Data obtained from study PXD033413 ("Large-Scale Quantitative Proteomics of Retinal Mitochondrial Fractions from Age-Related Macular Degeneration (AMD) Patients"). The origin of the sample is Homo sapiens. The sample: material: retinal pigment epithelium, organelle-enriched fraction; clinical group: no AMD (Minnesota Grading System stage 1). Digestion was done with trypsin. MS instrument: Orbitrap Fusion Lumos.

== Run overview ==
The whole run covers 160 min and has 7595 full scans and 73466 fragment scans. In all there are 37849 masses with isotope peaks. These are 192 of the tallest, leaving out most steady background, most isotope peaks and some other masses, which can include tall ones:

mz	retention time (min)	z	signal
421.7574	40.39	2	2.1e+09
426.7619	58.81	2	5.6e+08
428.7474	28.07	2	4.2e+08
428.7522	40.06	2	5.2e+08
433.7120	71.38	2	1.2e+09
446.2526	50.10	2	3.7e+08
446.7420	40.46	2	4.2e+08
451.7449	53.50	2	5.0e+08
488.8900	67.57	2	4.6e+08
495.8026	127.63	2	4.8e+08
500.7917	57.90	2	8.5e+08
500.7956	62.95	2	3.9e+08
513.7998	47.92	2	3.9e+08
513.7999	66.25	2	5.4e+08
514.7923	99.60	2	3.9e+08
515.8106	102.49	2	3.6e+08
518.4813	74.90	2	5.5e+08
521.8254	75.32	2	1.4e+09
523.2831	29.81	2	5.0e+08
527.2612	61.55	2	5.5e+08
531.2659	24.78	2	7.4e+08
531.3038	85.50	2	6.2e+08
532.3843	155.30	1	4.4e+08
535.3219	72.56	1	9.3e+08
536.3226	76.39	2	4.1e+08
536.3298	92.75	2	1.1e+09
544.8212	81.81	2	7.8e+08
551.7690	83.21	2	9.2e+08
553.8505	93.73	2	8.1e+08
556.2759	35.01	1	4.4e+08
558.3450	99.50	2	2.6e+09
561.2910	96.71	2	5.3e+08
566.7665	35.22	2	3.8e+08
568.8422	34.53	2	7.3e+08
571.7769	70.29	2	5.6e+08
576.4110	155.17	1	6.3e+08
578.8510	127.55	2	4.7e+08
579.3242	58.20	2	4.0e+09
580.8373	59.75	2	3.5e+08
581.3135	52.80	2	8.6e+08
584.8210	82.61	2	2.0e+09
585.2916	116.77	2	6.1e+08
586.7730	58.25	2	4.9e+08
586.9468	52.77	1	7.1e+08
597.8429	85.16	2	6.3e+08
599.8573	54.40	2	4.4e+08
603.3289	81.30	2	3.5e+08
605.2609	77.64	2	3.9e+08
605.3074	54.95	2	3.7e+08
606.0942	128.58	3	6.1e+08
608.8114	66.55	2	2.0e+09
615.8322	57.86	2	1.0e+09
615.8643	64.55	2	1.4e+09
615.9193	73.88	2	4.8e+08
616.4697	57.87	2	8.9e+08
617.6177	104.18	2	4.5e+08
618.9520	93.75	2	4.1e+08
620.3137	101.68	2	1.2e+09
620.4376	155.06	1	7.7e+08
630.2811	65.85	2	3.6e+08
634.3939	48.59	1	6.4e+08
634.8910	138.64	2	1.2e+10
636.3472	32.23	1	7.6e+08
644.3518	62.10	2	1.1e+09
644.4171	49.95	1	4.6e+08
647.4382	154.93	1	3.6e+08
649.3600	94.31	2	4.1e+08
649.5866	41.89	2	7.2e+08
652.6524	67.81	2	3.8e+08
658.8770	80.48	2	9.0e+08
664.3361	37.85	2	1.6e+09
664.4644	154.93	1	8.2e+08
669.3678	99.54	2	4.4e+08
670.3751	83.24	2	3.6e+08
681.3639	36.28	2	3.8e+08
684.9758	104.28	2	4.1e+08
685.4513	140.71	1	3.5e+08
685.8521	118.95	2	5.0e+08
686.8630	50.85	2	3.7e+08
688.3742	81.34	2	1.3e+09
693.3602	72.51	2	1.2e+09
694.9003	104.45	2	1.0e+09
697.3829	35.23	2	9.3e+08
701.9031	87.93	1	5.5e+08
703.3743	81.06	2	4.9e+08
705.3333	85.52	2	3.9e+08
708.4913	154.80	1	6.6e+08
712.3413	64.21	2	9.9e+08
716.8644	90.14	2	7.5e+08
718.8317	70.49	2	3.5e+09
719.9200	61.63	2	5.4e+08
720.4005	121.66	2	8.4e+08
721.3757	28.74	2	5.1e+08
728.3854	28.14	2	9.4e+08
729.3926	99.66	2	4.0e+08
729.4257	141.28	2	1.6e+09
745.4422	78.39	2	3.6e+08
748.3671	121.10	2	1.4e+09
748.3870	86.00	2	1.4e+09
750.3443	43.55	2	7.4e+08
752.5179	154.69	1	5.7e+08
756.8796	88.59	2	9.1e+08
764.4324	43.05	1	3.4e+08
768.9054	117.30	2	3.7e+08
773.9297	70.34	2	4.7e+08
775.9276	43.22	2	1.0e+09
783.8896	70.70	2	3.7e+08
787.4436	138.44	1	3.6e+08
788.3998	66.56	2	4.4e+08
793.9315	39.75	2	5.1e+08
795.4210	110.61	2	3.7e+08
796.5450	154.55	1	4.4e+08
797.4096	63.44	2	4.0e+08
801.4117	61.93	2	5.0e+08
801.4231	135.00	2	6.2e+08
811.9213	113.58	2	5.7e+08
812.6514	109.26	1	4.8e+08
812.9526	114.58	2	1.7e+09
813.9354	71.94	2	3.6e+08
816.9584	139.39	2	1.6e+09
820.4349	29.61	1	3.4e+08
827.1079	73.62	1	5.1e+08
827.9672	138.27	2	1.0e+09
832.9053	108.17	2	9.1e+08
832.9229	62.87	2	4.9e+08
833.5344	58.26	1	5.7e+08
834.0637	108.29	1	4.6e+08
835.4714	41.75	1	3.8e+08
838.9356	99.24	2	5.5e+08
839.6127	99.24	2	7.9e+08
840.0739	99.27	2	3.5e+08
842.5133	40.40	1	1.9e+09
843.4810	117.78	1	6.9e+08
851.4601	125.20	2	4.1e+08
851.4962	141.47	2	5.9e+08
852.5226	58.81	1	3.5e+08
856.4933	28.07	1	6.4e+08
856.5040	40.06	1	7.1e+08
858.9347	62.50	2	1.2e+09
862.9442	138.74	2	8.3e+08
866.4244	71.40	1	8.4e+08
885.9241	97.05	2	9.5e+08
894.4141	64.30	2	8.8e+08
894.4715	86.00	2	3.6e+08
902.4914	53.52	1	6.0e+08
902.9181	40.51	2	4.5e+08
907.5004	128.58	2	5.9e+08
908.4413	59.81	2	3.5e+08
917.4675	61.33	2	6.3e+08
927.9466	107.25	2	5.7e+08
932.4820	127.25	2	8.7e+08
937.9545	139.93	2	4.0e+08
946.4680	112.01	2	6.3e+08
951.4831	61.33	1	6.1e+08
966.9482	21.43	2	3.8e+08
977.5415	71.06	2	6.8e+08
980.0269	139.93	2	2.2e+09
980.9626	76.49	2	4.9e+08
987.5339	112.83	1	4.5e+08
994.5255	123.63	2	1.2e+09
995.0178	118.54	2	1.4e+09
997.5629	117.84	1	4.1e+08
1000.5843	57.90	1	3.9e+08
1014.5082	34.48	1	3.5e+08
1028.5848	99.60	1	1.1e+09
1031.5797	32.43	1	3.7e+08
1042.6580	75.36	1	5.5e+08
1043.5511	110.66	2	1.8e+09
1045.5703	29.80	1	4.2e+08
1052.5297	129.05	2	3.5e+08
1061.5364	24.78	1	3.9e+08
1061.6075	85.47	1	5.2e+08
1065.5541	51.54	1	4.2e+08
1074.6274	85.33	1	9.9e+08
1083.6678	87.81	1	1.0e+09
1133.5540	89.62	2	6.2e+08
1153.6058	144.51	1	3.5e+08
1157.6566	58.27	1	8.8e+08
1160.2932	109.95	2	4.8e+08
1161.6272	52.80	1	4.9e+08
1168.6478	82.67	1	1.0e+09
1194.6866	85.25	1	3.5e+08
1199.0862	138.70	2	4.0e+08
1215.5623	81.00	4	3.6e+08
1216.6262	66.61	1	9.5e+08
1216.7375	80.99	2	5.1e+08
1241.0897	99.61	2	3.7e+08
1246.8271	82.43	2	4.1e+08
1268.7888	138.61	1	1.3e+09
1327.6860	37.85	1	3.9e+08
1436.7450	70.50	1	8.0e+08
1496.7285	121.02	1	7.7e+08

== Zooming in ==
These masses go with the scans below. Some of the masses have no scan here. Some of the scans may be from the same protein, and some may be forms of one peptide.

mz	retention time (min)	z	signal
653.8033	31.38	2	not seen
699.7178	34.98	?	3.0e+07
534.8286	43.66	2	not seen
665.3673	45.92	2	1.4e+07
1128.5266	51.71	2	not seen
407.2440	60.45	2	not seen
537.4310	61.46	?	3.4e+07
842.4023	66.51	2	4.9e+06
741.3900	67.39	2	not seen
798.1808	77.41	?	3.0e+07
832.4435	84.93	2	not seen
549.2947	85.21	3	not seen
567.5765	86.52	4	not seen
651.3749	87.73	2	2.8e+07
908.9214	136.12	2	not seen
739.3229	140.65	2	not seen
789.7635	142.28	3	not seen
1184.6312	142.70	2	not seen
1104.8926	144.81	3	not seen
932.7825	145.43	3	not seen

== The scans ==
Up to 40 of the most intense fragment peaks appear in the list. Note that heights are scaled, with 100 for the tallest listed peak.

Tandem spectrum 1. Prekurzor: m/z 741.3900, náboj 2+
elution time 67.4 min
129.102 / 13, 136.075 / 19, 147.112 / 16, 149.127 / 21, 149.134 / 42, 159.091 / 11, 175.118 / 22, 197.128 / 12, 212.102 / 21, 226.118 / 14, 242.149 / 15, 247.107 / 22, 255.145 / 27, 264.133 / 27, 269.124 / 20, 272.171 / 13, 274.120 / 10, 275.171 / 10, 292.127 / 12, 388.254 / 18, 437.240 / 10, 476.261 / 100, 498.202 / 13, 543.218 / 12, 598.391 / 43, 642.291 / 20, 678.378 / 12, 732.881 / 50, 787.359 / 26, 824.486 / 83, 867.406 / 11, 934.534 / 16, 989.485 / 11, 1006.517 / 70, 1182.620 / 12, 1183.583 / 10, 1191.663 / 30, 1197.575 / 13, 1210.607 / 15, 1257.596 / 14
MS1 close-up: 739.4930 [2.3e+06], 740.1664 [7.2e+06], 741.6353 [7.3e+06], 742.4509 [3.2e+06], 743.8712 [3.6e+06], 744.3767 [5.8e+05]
Best hit: RGQHWLLDGFPR 90%
Fragment matches:
129.102 / 13 "?", 136.075 / 19 "?", 147.112 / 16 "?", 149.127 / 21 "?", 149.134 / 42 "?", 159.091 / 11 "W immonium", 175.118 / 22 "y1", 197.128 / 12 "?", 212.102 / 21 "?", 226.118 / 14 "?", 242.149 / 15 "?", 247.107 / 22 "?", 255.145 / 27 "y2-NH3", 264.133 / 27 "?", 269.124 / 20 "?", 272.171 / 13 "y2", 274.120 / 10 "?", 275.171 / 10 "?", 292.127 / 12 "?", 388.254 / 18 "?", 437.240 / 10 "b7-H2O++", 476.261 / 100 "y4", 498.202 / 13 "?", 543.218 / 12 "?", 598.391 / 43 "?", 642.291 / 20 "?", 678.378 / 12 "?", 732.881 / 50 "precursor-NH3++", 787.359 / 26 "?", 824.486 / 83 "?", 867.406 / 11 "?", 934.534 / 16 "?", 989.485 / 11 "b8-NH3", 1006.517 / 70 "b8", 1182.620 / 12 "a10", 1183.583 / 10 "?", 1191.663 / 30 "?", 1197.575 / 13 "?", 1210.607 / 15 "b10", 1257.596 / 14 "?"
Likely interfering peptide: QYGPNVPEPILQK/2 at m/z 741.90, with 147.112 -> y1 | 275.171 -> y2 | 292.127 -> b2 | 388.254 -> y3 | 598.391 -> y5 | 824.486 -> y7 | 1191.663 -> y11

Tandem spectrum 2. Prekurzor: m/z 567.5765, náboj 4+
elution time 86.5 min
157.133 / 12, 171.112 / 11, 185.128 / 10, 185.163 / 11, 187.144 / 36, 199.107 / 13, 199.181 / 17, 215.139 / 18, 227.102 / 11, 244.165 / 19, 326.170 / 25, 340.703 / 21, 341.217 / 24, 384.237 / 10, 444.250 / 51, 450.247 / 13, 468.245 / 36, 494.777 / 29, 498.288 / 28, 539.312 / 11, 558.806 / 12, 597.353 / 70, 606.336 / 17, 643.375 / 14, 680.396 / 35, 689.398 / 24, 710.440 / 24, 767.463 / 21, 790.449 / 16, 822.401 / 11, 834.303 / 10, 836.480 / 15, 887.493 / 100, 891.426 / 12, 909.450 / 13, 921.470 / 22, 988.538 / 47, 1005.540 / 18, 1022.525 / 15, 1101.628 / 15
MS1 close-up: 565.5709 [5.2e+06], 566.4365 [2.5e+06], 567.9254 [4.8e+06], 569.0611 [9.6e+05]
Best hit: RPLMVLGSQALLTPTSADKLR 99%
Fragment matches:
157.133 / 12 "int AL-CO", 171.112 / 11 "int LG", 185.128 / 10 "int AL", 185.163 / 11 "?", 187.144 / 36 "int LT-CO", 199.107 / 13 "int TP", 199.181 / 17 "?", 215.139 / 18 "int LT", 227.102 / 11 "?", 244.165 / 19 "?", 326.170 / 25 "?", 340.703 / 21 "?", 341.217 / 24 "?", 384.237 / 10 "b7++", 444.250 / 51 "y8++", 450.247 / 13 "?", 468.245 / 36 "?", 494.777 / 29 "y9++", 498.288 / 28 "b4", 539.312 / 11 "?", 558.806 / 12 "?", 597.353 / 70 "b5", 606.336 / 17 "?", 643.375 / 14 "y12++", 680.396 / 35 "?", 689.398 / 24 "y6", 710.440 / 24 "b6", 767.463 / 21 "b7", 790.449 / 16 "y7", 822.401 / 11 "?", 834.303 / 10 "?", 836.480 / 15 "b8-H2O", 887.493 / 100 "y8", 891.426 / 12 "?", 909.450 / 13 "?", 921.470 / 22 "?", 988.538 / 47 "y9", 1005.540 / 18 "?", 1022.525 / 15 "?", 1101.628 / 15 "y10"

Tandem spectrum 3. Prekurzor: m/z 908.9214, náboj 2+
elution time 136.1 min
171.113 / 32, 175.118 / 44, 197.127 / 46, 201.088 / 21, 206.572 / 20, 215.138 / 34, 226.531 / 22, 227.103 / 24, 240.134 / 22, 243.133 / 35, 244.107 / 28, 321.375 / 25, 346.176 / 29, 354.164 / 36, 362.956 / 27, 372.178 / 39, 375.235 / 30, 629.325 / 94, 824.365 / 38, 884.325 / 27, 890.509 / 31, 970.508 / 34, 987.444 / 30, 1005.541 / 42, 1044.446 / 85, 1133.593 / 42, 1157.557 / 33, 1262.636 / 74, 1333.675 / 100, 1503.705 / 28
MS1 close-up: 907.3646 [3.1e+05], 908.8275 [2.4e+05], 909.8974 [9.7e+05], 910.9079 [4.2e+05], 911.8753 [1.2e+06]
Best hit: unassigned

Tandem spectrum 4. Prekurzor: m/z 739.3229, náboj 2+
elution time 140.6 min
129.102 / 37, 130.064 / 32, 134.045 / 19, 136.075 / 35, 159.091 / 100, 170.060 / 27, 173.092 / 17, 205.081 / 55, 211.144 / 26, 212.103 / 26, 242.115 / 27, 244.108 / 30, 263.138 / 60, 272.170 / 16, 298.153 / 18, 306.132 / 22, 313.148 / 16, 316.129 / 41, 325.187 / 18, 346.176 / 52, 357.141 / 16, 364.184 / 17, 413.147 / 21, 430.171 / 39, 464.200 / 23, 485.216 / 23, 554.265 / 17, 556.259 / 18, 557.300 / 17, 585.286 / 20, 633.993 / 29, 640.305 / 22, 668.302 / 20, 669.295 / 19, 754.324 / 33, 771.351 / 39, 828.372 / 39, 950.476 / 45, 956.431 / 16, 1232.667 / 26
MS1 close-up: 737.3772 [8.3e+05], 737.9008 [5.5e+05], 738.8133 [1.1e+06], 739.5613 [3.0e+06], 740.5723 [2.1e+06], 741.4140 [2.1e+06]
Best hit: WENPLMGWASTAD 99%
Fragment matches:
129.102 / 37 "?", 130.064 / 32 "?", 134.045 / 19 "y1", 136.075 / 35 "?", 159.091 / 100 "W immonium", 170.060 / 27 "?", 173.092 / 17 "?", 205.081 / 55 "y2", 211.144 / 26 "?", 212.103 / 26 "?", 242.115 / 27 "?", 244.108 / 30 "?", 263.138 / 60 "?", 272.170 / 16 "?", 298.153 / 18 "?", 306.132 / 22 "y3", 313.148 / 16 "?", 316.129 / 41 "b2", 325.187 / 18 "int NPL", 346.176 / 52 "?", 357.141 / 16 "?", 364.184 / 17 "?", 413.147 / 21 "b3-NH3", 430.171 / 39 "b3", 464.200 / 23 "y5", 485.216 / 23 "?", 554.265 / 17 "?", 556.259 / 18 "?", 557.300 / 17 "?", 585.286 / 20 "int PLMGW", 633.993 / 29 "?", 640.305 / 22 "b5", 668.302 / 20 "?", 669.295 / 19 "?", 754.324 / 33 "b6-NH3", 771.351 / 39 "b6", 828.372 / 39 "b7", 950.476 / 45 "?", 956.431 / 16 "?", 1232.667 / 26 "?"

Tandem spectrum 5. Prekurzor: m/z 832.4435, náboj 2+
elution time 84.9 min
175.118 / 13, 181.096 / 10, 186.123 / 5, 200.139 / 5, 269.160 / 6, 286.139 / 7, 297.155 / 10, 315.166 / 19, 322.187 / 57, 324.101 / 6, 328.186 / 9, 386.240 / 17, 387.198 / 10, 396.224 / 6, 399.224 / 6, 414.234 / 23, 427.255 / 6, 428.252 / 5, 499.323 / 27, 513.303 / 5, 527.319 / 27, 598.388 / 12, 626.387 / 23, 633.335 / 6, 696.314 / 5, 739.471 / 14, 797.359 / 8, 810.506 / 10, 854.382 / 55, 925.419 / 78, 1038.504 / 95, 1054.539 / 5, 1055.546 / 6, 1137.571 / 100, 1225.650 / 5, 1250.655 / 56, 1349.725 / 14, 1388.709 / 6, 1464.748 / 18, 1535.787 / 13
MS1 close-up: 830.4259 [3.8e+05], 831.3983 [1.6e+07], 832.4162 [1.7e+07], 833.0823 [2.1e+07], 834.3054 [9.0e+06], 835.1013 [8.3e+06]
Best hit: KADVIVLAGTVC[Carbamidomethyl]DFR 99%
Fragment matches:
175.118 / 13 "y1", 181.096 / 10 "?", 186.123 / 5 "?", 200.139 / 5 "b2", 269.160 / 6 "?", 286.139 / 7 "int ADV", 297.155 / 10 "b3-H2O", 315.166 / 19 "b3", 322.187 / 57 "y2", 324.101 / 6 "?", 328.186 / 9 "int DVI", 386.240 / 17 "a4", 387.198 / 10 "?", 396.224 / 6 "b4-H2O", 399.224 / 6 "int ADVI", 414.234 / 23 "b4", 427.255 / 6 "int DVIV", 428.252 / 5 "?", 499.323 / 27 "a5", 513.303 / 5 "?", 527.319 / 27 "b5", 598.388 / 12 "a6", 626.387 / 23 "b6", 633.335 / 6 "?", 696.314 / 5 "y5", 739.471 / 14 "b7", 797.359 / 8 "y6", 810.506 / 10 "b8", 854.382 / 55 "y7", 925.419 / 78 "y8", 1038.504 / 95 "y9", 1054.539 / 5 "?", 1055.546 / 6 "?", 1137.571 / 100 "y10", 1225.650 / 5 "?", 1250.655 / 56 "y11", 1349.725 / 14 "y12", 1388.709 / 6 "?", 1464.748 / 18 "y13", 1535.787 / 13 "y14"

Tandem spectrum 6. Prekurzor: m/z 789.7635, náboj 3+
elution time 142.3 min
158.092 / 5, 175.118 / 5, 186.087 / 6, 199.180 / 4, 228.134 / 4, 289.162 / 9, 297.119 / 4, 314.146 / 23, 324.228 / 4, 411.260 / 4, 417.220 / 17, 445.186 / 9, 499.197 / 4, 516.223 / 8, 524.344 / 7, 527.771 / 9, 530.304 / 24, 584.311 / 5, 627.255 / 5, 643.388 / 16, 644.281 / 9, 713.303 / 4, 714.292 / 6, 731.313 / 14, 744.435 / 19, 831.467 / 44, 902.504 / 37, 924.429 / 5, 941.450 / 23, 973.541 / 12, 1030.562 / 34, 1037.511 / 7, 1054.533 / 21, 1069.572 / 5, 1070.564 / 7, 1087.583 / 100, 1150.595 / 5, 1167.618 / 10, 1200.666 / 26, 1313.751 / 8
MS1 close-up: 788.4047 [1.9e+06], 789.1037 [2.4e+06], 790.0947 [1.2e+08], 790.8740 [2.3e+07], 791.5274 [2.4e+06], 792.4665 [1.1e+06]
Best hit: NAQMAQSPILLLGGAASTLLQNR 99%
Fragment matches:
158.092 / 5 "a2", 175.118 / 5 "y1", 186.087 / 6 "b2", 199.180 / 4 "?", 228.134 / 4 "int LGG", 289.162 / 9 "y2", 297.119 / 4 "b3-NH3", 314.146 / 23 "b3", 324.228 / 4 "int PIL", 411.260 / 4 "int SPIL", 417.220 / 17 "y3", 445.186 / 9 "b4", 499.197 / 4 "b5-NH3", 516.223 / 8 "b5", 524.344 / 7 "?", 527.771 / 9 "?", 530.304 / 24 "y4", 584.311 / 5 "?", 627.255 / 5 "b6-NH3", 643.388 / 16 "y5", 644.281 / 9 "b6", 713.303 / 4 "b7-H2O", 714.292 / 6 "b7-NH3", 731.313 / 14 "b7", 744.435 / 19 "y6", 831.467 / 44 "y7", 902.504 / 37 "y8", 924.429 / 5 "b9-NH3", 941.450 / 23 "b9", 973.541 / 12 "y9", 1030.562 / 34 "y10", 1037.511 / 7 "b10-NH3", 1054.533 / 21 "b10", 1069.572 / 5 "y11-H2O", 1070.564 / 7 "y11-NH3", 1087.583 / 100 "y11", 1150.595 / 5 "b11-NH3", 1167.618 / 10 "b11", 1200.666 / 26 "y12", 1313.751 / 8 "y13"

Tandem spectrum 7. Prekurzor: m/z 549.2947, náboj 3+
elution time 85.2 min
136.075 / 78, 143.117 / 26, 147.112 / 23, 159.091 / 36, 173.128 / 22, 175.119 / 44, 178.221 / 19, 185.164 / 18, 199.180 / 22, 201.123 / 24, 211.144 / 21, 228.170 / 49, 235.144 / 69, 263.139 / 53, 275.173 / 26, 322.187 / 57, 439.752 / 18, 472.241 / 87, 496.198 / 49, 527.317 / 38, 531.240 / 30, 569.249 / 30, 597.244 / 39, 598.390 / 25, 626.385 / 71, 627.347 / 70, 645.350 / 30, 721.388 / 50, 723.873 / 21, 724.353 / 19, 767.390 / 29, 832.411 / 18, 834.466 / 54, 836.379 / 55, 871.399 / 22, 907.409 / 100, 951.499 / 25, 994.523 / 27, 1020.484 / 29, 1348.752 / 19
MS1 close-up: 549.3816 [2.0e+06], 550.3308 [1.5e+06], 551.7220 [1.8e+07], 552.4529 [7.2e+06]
Relative to scan 5, the neutral mass is about 18.01 Da lighter. Recurring here: that scan's b5, b6, y1 and y2. Moved by the same mass: that scan's y7 to 836.379, y8 to 907.409, y9 to 1020.484.
Best hit: KADVIVLAGT[Dehydrated]VC[Carbamidomethyl]DFR 85%
Fragment matches:
136.075 / 78 "?", 143.117 / 26 "?", 147.112 / 23 "?", 159.091 / 36 "?", 173.128 / 22 "?", 175.119 / 44 "y1", 178.221 / 19 "?", 185.164 / 18 "?", 199.180 / 22 "?", 201.123 / 24 "?", 211.144 / 21 "?", 228.170 / 49 "?", 235.144 / 69 "?", 263.139 / 53 "?", 275.173 / 26 "?", 322.187 / 57 "y2", 439.752 / 18 "?", 472.241 / 87 "?", 496.198 / 49 "?", 527.317 / 38 "b5", 531.240 / 30 "?", 569.249 / 30 "?", 597.244 / 39 "y4", 598.390 / 25 "a6", 626.385 / 71 "b6", 627.347 / 70 "?", 645.350 / 30 "?", 721.388 / 50 "?", 723.873 / 21 "y13++", 724.353 / 19 "?", 767.390 / 29 "?", 832.411 / 18 "?", 834.466 / 54 "?", 836.379 / 55 "y7", 871.399 / 22 "?", 907.409 / 100 "y8", 951.499 / 25 "?", 994.523 / 27 "?", 1020.484 / 29 "y9", 1348.752 / 19 "?"

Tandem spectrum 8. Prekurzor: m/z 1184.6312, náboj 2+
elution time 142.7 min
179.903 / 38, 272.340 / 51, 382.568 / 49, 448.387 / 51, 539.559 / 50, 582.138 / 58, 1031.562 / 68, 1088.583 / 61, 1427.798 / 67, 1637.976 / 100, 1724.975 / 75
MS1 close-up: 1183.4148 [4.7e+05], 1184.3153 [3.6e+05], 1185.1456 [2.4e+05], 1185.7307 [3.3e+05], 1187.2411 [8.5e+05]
Best hit: NAQMAQSPILLLGGAASTLLQN[Deamidated]R 45%; or NAQMAQSPILLLGGAASTLLQ[Deamidated]NR 10%
The fragments leave the site open.
Fragment matches, taking the likeliest candidate:
179.903 / 38 "?", 272.340 / 51 "?", 382.568 / 49 "?", 448.387 / 51 "?", 539.559 / 50 "?", 582.138 / 58 "?", 1031.562 / 68 "y10", 1088.583 / 61 "y11", 1427.798 / 67 "?", 1637.976 / 100 "y16", 1724.975 / 75 "y17"

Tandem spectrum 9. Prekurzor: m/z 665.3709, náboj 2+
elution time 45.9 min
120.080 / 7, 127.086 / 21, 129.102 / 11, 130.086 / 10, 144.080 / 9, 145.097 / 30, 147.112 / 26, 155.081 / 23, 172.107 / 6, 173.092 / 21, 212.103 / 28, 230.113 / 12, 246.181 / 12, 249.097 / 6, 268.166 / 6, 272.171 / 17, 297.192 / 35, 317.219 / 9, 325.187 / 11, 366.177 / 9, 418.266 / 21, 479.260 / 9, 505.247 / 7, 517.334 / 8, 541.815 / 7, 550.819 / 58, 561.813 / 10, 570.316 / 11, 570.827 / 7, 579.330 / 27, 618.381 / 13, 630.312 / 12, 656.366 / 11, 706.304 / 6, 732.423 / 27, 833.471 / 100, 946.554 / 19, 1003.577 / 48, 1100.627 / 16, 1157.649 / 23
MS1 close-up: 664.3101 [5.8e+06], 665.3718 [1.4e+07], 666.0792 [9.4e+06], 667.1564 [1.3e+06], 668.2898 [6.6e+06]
Best hit: TAGPGLTNTVTAVK 99%
Fragment matches:
120.080 / 7 "?", 127.086 / 21 "?", 129.102 / 11 "y1-H2O", 130.086 / 10 "y1-NH3", 144.080 / 9 "?", 145.097 / 30 "a2", 147.112 / 26 "y1", 155.081 / 23 "b2-H2O", 172.107 / 6 "?", 173.092 / 21 "b2", 212.103 / 28 "b3-H2O", 230.113 / 12 "b3", 246.181 / 12 "y2", 249.097 / 6 "?", 268.166 / 6 "int PGL", 272.171 / 17 "?", 297.192 / 35 "?", 317.219 / 9 "y3", 325.187 / 11 "int GPGL", 366.177 / 9 "b5-H2O", 418.266 / 21 "y4", 479.260 / 9 "b6-H2O", 505.247 / 7 "?", 517.334 / 8 "y5", 541.815 / 7 "y11-H2O++", 550.819 / 58 "y11++", 561.813 / 10 "?", 570.316 / 11 "?", 570.827 / 7 "?", 579.330 / 27 "y12++", 618.381 / 13 "y6", 630.312 / 12 "?", 656.366 / 11 "precursor-H2O++", 706.304 / 6 "?", 732.423 / 27 "y7", 833.471 / 100 "y8", 946.554 / 19 "y9", 1003.577 / 48 "y10", 1100.627 / 16 "y11", 1157.649 / 23 "y12"

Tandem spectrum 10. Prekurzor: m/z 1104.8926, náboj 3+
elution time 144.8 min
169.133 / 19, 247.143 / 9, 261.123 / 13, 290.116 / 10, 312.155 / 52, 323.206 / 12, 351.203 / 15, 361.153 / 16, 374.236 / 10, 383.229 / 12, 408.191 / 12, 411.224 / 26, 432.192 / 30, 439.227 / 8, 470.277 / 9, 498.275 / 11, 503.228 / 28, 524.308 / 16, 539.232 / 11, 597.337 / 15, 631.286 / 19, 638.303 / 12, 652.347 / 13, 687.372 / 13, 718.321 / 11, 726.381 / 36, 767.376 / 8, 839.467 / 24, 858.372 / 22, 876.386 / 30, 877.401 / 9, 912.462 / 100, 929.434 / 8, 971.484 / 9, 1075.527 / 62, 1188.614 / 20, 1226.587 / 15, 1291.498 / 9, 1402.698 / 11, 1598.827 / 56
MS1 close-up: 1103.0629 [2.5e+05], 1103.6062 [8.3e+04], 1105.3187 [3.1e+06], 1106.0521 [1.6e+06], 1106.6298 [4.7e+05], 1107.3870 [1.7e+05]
Best hit: AAM[Oxidation]AAAQSGTPGPVFVELPVDVLYPYFMVQK 99%
Fragment matches:
169.133 / 19 "?", 247.143 / 9 "int VF", 261.123 / 13 "int YP", 290.116 / 10 "b3", 312.155 / 52 "int PVD", 323.206 / 12 "?", 351.203 / 15 "int PGPV", 361.153 / 16 "b4", 374.236 / 10 "y3", 383.229 / 12 "?", 408.191 / 12 "int PYF", 411.224 / 26 "int PVDV", 432.192 / 30 "b5", 439.227 / 8 "b6-CH4SO", 470.277 / 9 "?", 498.275 / 11 "?", 503.228 / 28 "b6", 524.308 / 16 "int PVDVL", 539.232 / 11 "int PYFM", 597.337 / 15 "int PGPVFV", 631.286 / 19 "b7", 638.303 / 12 "int PYFMV", 652.347 / 13 "y5", 687.372 / 13 "int PVDVLY", 718.321 / 11 "b8", 726.381 / 36 "?", 767.376 / 8 "?", 839.467 / 24 "?", 858.372 / 22 "b10-H2O", 876.386 / 30 "b10", 877.401 / 9 "?", 912.462 / 100 "y7", 929.434 / 8 "?", 971.484 / 9 "?", 1075.527 / 62 "y8", 1188.614 / 20 "y9", 1226.587 / 15 "b14", 1291.498 / 9 "?", 1402.698 / 11 "y11", 1598.827 / 56 "y13"

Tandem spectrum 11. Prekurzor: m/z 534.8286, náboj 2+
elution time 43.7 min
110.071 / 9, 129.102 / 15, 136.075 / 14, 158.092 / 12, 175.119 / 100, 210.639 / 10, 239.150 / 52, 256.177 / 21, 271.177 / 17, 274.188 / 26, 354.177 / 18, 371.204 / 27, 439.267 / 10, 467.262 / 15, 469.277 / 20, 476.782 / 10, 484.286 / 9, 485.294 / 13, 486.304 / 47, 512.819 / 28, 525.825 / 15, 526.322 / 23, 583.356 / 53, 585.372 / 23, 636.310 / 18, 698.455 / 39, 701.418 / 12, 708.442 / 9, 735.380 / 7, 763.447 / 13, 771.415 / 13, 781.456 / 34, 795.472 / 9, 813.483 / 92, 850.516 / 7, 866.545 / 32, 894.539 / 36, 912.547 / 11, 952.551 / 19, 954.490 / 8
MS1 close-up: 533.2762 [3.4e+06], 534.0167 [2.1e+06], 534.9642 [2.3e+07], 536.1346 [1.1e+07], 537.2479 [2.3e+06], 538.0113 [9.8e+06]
Best hit: VRDIVPTLR 99%
Fragment matches:
110.071 / 9 "?", 129.102 / 15 "?", 136.075 / 14 "?", 158.092 / 12 "y1-NH3", 175.119 / 100 "y1", 210.639 / 10 "?", 239.150 / 52 "b2-NH3", 256.177 / 21 "b2", 271.177 / 17 "y2-NH3", 274.188 / 26 "?", 354.177 / 18 "b3-NH3", 371.204 / 27 "b3", 439.267 / 10 "?", 467.262 / 15 "b4-NH3", 469.277 / 20 "y4-NH3", 476.782 / 10 "y8-NH3++", 484.286 / 9 "b4", 485.294 / 13 "y8++", 486.304 / 47 "y4", 512.819 / 28 "?", 525.825 / 15 "precursor-H2O++", 526.322 / 23 "?", 583.356 / 53 "b5", 585.372 / 23 "y5", 636.310 / 18 "?", 698.455 / 39 "y6", 701.418 / 12 "?", 708.442 / 9 "?", 735.380 / 7 "?", 763.447 / 13 "b7-H2O", 771.415 / 13 "?", 781.456 / 34 "b7", 795.472 / 9 "y7-H2O", 813.483 / 92 "y7", 850.516 / 7 "?", 866.545 / 32 "a8", 894.539 / 36 "b8", 912.547 / 11 "?", 952.551 / 19 "y8-NH3", 954.490 / 8 "?"

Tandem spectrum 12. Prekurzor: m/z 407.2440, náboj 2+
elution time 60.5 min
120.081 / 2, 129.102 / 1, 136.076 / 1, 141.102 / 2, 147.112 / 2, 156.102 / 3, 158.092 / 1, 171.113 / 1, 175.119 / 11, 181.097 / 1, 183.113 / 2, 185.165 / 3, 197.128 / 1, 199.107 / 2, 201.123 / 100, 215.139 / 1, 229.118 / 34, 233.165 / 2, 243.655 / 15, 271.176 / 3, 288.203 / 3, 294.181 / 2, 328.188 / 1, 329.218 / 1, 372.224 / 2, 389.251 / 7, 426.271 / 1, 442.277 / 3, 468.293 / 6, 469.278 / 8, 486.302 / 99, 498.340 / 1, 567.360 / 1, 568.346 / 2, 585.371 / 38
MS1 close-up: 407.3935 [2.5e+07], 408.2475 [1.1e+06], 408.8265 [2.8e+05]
Compared with scan 11, the neutral mass is about 255.17 Da lighter. Recurring here: scan 11's y1, y4 and y5. Shifted by that mass: that scan's b4 to 229.118 (b2 here), b5 to 328.188 (b3 here).
Best hit: DIVPTLR 99%
Fragment matches:
120.081 / 2 "?", 129.102 / 1 "?", 136.076 / 1 "?", 141.102 / 2 "?", 147.112 / 2 "?", 156.102 / 3 "?", 158.092 / 1 "y1-NH3", 171.113 / 1 "int PT-CO", 175.119 / 11 "y1", 181.097 / 1 "int PT-H2O", 183.113 / 2 "?", 185.165 / 3 "?", 197.128 / 1 "int VP", 199.107 / 2 "int PT", 201.123 / 100 "a2", 215.139 / 1 "int TL", 229.118 / 34 "b2", 233.165 / 2 "?", 243.655 / 15 "y4++", 271.176 / 3 "y2-NH3", 288.203 / 3 "y2", 294.181 / 2 "?", 328.188 / 1 "b3", 329.218 / 1 "?", 372.224 / 2 "y3-NH3", 389.251 / 7 "y3", 426.271 / 1 "?", 442.277 / 3 "?", 468.293 / 6 "y4-H2O", 469.278 / 8 "y4-NH3", 486.302 / 99 "y4", 498.340 / 1 "?", 567.360 / 1 "y5-H2O", 568.346 / 2 "y5-NH3", 585.371 / 38 "y5"

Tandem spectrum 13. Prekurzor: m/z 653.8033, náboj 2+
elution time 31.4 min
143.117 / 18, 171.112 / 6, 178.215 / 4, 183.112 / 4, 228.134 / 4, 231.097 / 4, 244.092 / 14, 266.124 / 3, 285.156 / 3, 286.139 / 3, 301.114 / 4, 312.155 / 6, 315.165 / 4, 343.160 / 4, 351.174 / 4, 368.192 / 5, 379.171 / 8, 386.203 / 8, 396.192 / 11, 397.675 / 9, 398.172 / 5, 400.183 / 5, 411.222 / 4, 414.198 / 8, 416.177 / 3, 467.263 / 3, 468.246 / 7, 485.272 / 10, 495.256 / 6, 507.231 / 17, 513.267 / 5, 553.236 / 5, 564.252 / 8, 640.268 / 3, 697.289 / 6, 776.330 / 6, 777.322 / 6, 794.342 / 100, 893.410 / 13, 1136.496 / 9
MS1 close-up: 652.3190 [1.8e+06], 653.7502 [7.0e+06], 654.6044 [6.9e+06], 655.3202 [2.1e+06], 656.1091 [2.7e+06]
Best hit: GLGGEVPGSHQGPD 99%
Fragment matches:
143.117 / 18 "a2", 171.112 / 6 "b2", 178.215 / 4 "?", 183.112 / 4 "?", 228.134 / 4 "b3", 231.097 / 4 "y2", 244.092 / 14 "int GGE", 266.124 / 3 "int HQ", 285.156 / 3 "b4", 286.139 / 3 "int GEV", 301.114 / 4 "?", 312.155 / 6 "?", 315.165 / 4 "?", 343.160 / 4 "int GGEV", 351.174 / 4 "?", 368.192 / 5 "?", 379.171 / 8 "int PGSH", 386.203 / 8 "a5", 396.192 / 11 "b5-H2O", 397.675 / 9 "y8++", 398.172 / 5 "?", 400.183 / 5 "?", 411.222 / 4 "?", 414.198 / 8 "b5", 416.177 / 3 "y4", 467.263 / 3 "?", 468.246 / 7 "?", 485.272 / 10 "a6", 495.256 / 6 "b6-H2O", 507.231 / 17 "int PGSHQ", 513.267 / 5 "b6", 553.236 / 5 "y5", 564.252 / 8 "int PGSHQG", 640.268 / 3 "y6", 697.289 / 6 "y7", 776.330 / 6 "y8-H2O", 777.322 / 6 "y8-NH3", 794.342 / 100 "y8", 893.410 / 13 "y9", 1136.496 / 9 "y12"

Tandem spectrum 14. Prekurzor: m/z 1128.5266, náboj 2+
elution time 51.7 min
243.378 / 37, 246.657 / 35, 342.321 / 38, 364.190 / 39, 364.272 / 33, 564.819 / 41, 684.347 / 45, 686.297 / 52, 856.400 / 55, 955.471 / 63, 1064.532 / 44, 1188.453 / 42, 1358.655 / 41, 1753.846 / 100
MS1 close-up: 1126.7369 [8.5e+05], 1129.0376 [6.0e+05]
Best hit: AADSSAPEDSEKLVGDTVSYSK 60%
Fragment matches:
243.378 / 37 "?", 246.657 / 35 "?", 342.321 / 38 "?", 364.190 / 39 "?", 364.272 / 33 "?", 564.819 / 41 "?", 684.347 / 45 "y6", 686.297 / 52 "int PEDSEK", 856.400 / 55 "y8", 955.471 / 63 "y9", 1064.532 / 44 "?", 1188.453 / 42 "?", 1358.655 / 41 "?", 1753.846 / 100 "y16"

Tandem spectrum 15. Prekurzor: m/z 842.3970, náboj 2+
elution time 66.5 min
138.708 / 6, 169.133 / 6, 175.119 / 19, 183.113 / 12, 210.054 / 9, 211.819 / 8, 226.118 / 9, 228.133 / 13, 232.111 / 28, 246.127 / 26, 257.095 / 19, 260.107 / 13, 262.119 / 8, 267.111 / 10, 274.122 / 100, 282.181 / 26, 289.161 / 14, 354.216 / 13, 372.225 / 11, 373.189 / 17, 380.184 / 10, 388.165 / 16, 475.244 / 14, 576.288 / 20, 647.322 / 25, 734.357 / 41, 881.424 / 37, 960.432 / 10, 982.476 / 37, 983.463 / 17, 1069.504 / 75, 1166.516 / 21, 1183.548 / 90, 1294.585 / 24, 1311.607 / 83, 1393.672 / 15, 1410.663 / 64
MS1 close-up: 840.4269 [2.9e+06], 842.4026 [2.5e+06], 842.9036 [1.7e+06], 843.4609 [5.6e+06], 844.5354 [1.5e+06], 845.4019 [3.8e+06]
Best hit: IC[Carbamidomethyl]VQNSTFSATWNR 99%
Fragment matches:
138.708 / 6 "?", 169.133 / 6 "?", 175.119 / 19 "y1", 183.113 / 12 "?", 210.054 / 9 "?", 211.819 / 8 "?", 226.118 / 9 "?", 228.133 / 13 "int VQ", 232.111 / 28 "int C[Carbamidomethyl]V-CO", 246.127 / 26 "a2", 257.095 / 19 "?", 260.107 / 13 "int C[Carbamidomethyl]V", 262.119 / 8 "?", 267.111 / 10 "?", 274.122 / 100 "b2", 282.181 / 26 "?", 289.161 / 14 "y2", 354.216 / 13 "?", 372.225 / 11 "?", 373.189 / 17 "b3", 380.184 / 10 "?", 388.165 / 16 "int C[Carbamidomethyl]VQ", 475.244 / 14 "y3", 576.288 / 20 "y4", 647.322 / 25 "y5", 734.357 / 41 "y6", 881.424 / 37 "y7", 960.432 / 10 "?", 982.476 / 37 "y8", 983.463 / 17 "?", 1069.504 / 75 "y9", 1166.516 / 21 "y10-NH3", 1183.548 / 90 "y10", 1294.585 / 24 "y11-NH3", 1311.607 / 83 "y11", 1393.672 / 15 "?", 1410.663 / 64 "y12"

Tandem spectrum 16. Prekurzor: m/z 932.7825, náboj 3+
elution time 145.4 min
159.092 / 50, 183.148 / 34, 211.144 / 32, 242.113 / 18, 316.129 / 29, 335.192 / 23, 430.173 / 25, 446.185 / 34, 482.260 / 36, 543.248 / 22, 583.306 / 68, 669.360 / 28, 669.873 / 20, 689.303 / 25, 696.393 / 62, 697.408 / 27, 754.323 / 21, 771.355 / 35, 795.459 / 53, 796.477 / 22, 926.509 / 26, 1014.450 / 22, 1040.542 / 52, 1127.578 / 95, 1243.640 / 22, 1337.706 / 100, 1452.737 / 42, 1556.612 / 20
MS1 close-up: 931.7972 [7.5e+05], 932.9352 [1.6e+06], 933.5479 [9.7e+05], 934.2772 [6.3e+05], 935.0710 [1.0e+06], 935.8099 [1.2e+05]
Relative to scan 4, the neutral mass is about 1318.69 Da heavier. Recurring here: that scan's b2, b3 and b6. Moved by the same mass: scan 4's y1 to 1452.737 (y13 here).
Best hit: WENPLMGWASTADPLSNMVLTFSTK 99%
Fragment matches:
159.092 / 50 "W immonium", 183.148 / 34 "int PL-CO", 211.144 / 32 "int PL", 242.113 / 18 "?", 316.129 / 29 "b2", 335.192 / 23 "y3", 430.173 / 25 "b3", 446.185 / 34 "int MGWA", 482.260 / 36 "y4", 543.248 / 22 "?", 583.306 / 68 "y5", 669.360 / 28 "y12++", 669.873 / 20 "?", 689.303 / 25 "?", 696.393 / 62 "y6", 697.408 / 27 "?", 754.323 / 21 "b6-NH3", 771.355 / 35 "b6", 795.459 / 53 "y7", 796.477 / 22 "?", 926.509 / 26 "y8", 1014.450 / 22 "b8", 1040.542 / 52 "y9", 1127.578 / 95 "y10", 1243.640 / 22 "?", 1337.706 / 100 "y12", 1452.737 / 42 "y13", 1556.612 / 20 "?"

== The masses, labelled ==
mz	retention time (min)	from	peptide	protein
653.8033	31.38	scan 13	GLGGEVPGSHQGPD	TMEM205
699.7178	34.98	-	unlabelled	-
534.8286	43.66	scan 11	VRDIVPTLR	ILVBL
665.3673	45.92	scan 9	TAGPGLTNTVTAVK	ILVBL
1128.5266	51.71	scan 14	AADSSAPEDSEKLVGDTVSYSK (uncertain)	SLC20A2, if the peptide is right
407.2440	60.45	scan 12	DIVPTLR	ILVBL
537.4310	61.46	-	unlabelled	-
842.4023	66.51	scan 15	IC[Carbamidomethyl]VQNSTFSATWNR	MRPL37
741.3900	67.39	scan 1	RGQHWLLDGFPR	AK4
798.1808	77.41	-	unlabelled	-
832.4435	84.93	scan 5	KADVIVLAGTVC[Carbamidomethyl]DFR	ILVBL
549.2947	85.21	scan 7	KADVIVLAGT[Dehydrated]VC[Carbamidomethyl]DFR	ILVBL
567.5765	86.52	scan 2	RPLMVLGSQALLTPTSADKLR	ILVBL
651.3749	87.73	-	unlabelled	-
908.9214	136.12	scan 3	unlabelled	-
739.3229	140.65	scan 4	WENPLMGWASTAD	NDUFS4
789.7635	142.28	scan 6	NAQMAQSPILLLGGAASTLLQNR	ILVBL
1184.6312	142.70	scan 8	NAQMAQSPILLLGGAASTLLQN[Deamidated]R (only a guess)	ILVBL, if the peptide is right
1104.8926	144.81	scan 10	AAM[Oxidation]AAAQSGTPGPVFVELPVDVLYPYFMVQK	ILVBL
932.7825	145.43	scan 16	WENPLMGWASTADPLSNMVLTFSTK	NDUFS4

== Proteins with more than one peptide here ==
- Scans 2, 5, 6, 7, 9, 10, 11 and 12: 7 peptides of 2-hydroxyacyl-CoA lyase 2 (ILVBL, A1L0T0). These scans cover residues 121-157, 182-221, 285-305 and 343-357 of its 632 residues. Scan 8 may belong here too.
- Scans 4 and 16: 2 peptides of NADH dehydrogenase [ubiquinone] iron-sulfur protein 4, mitochondrial (NDUFS4, O43181). These scans cover residues 107-131 of its 175 residues.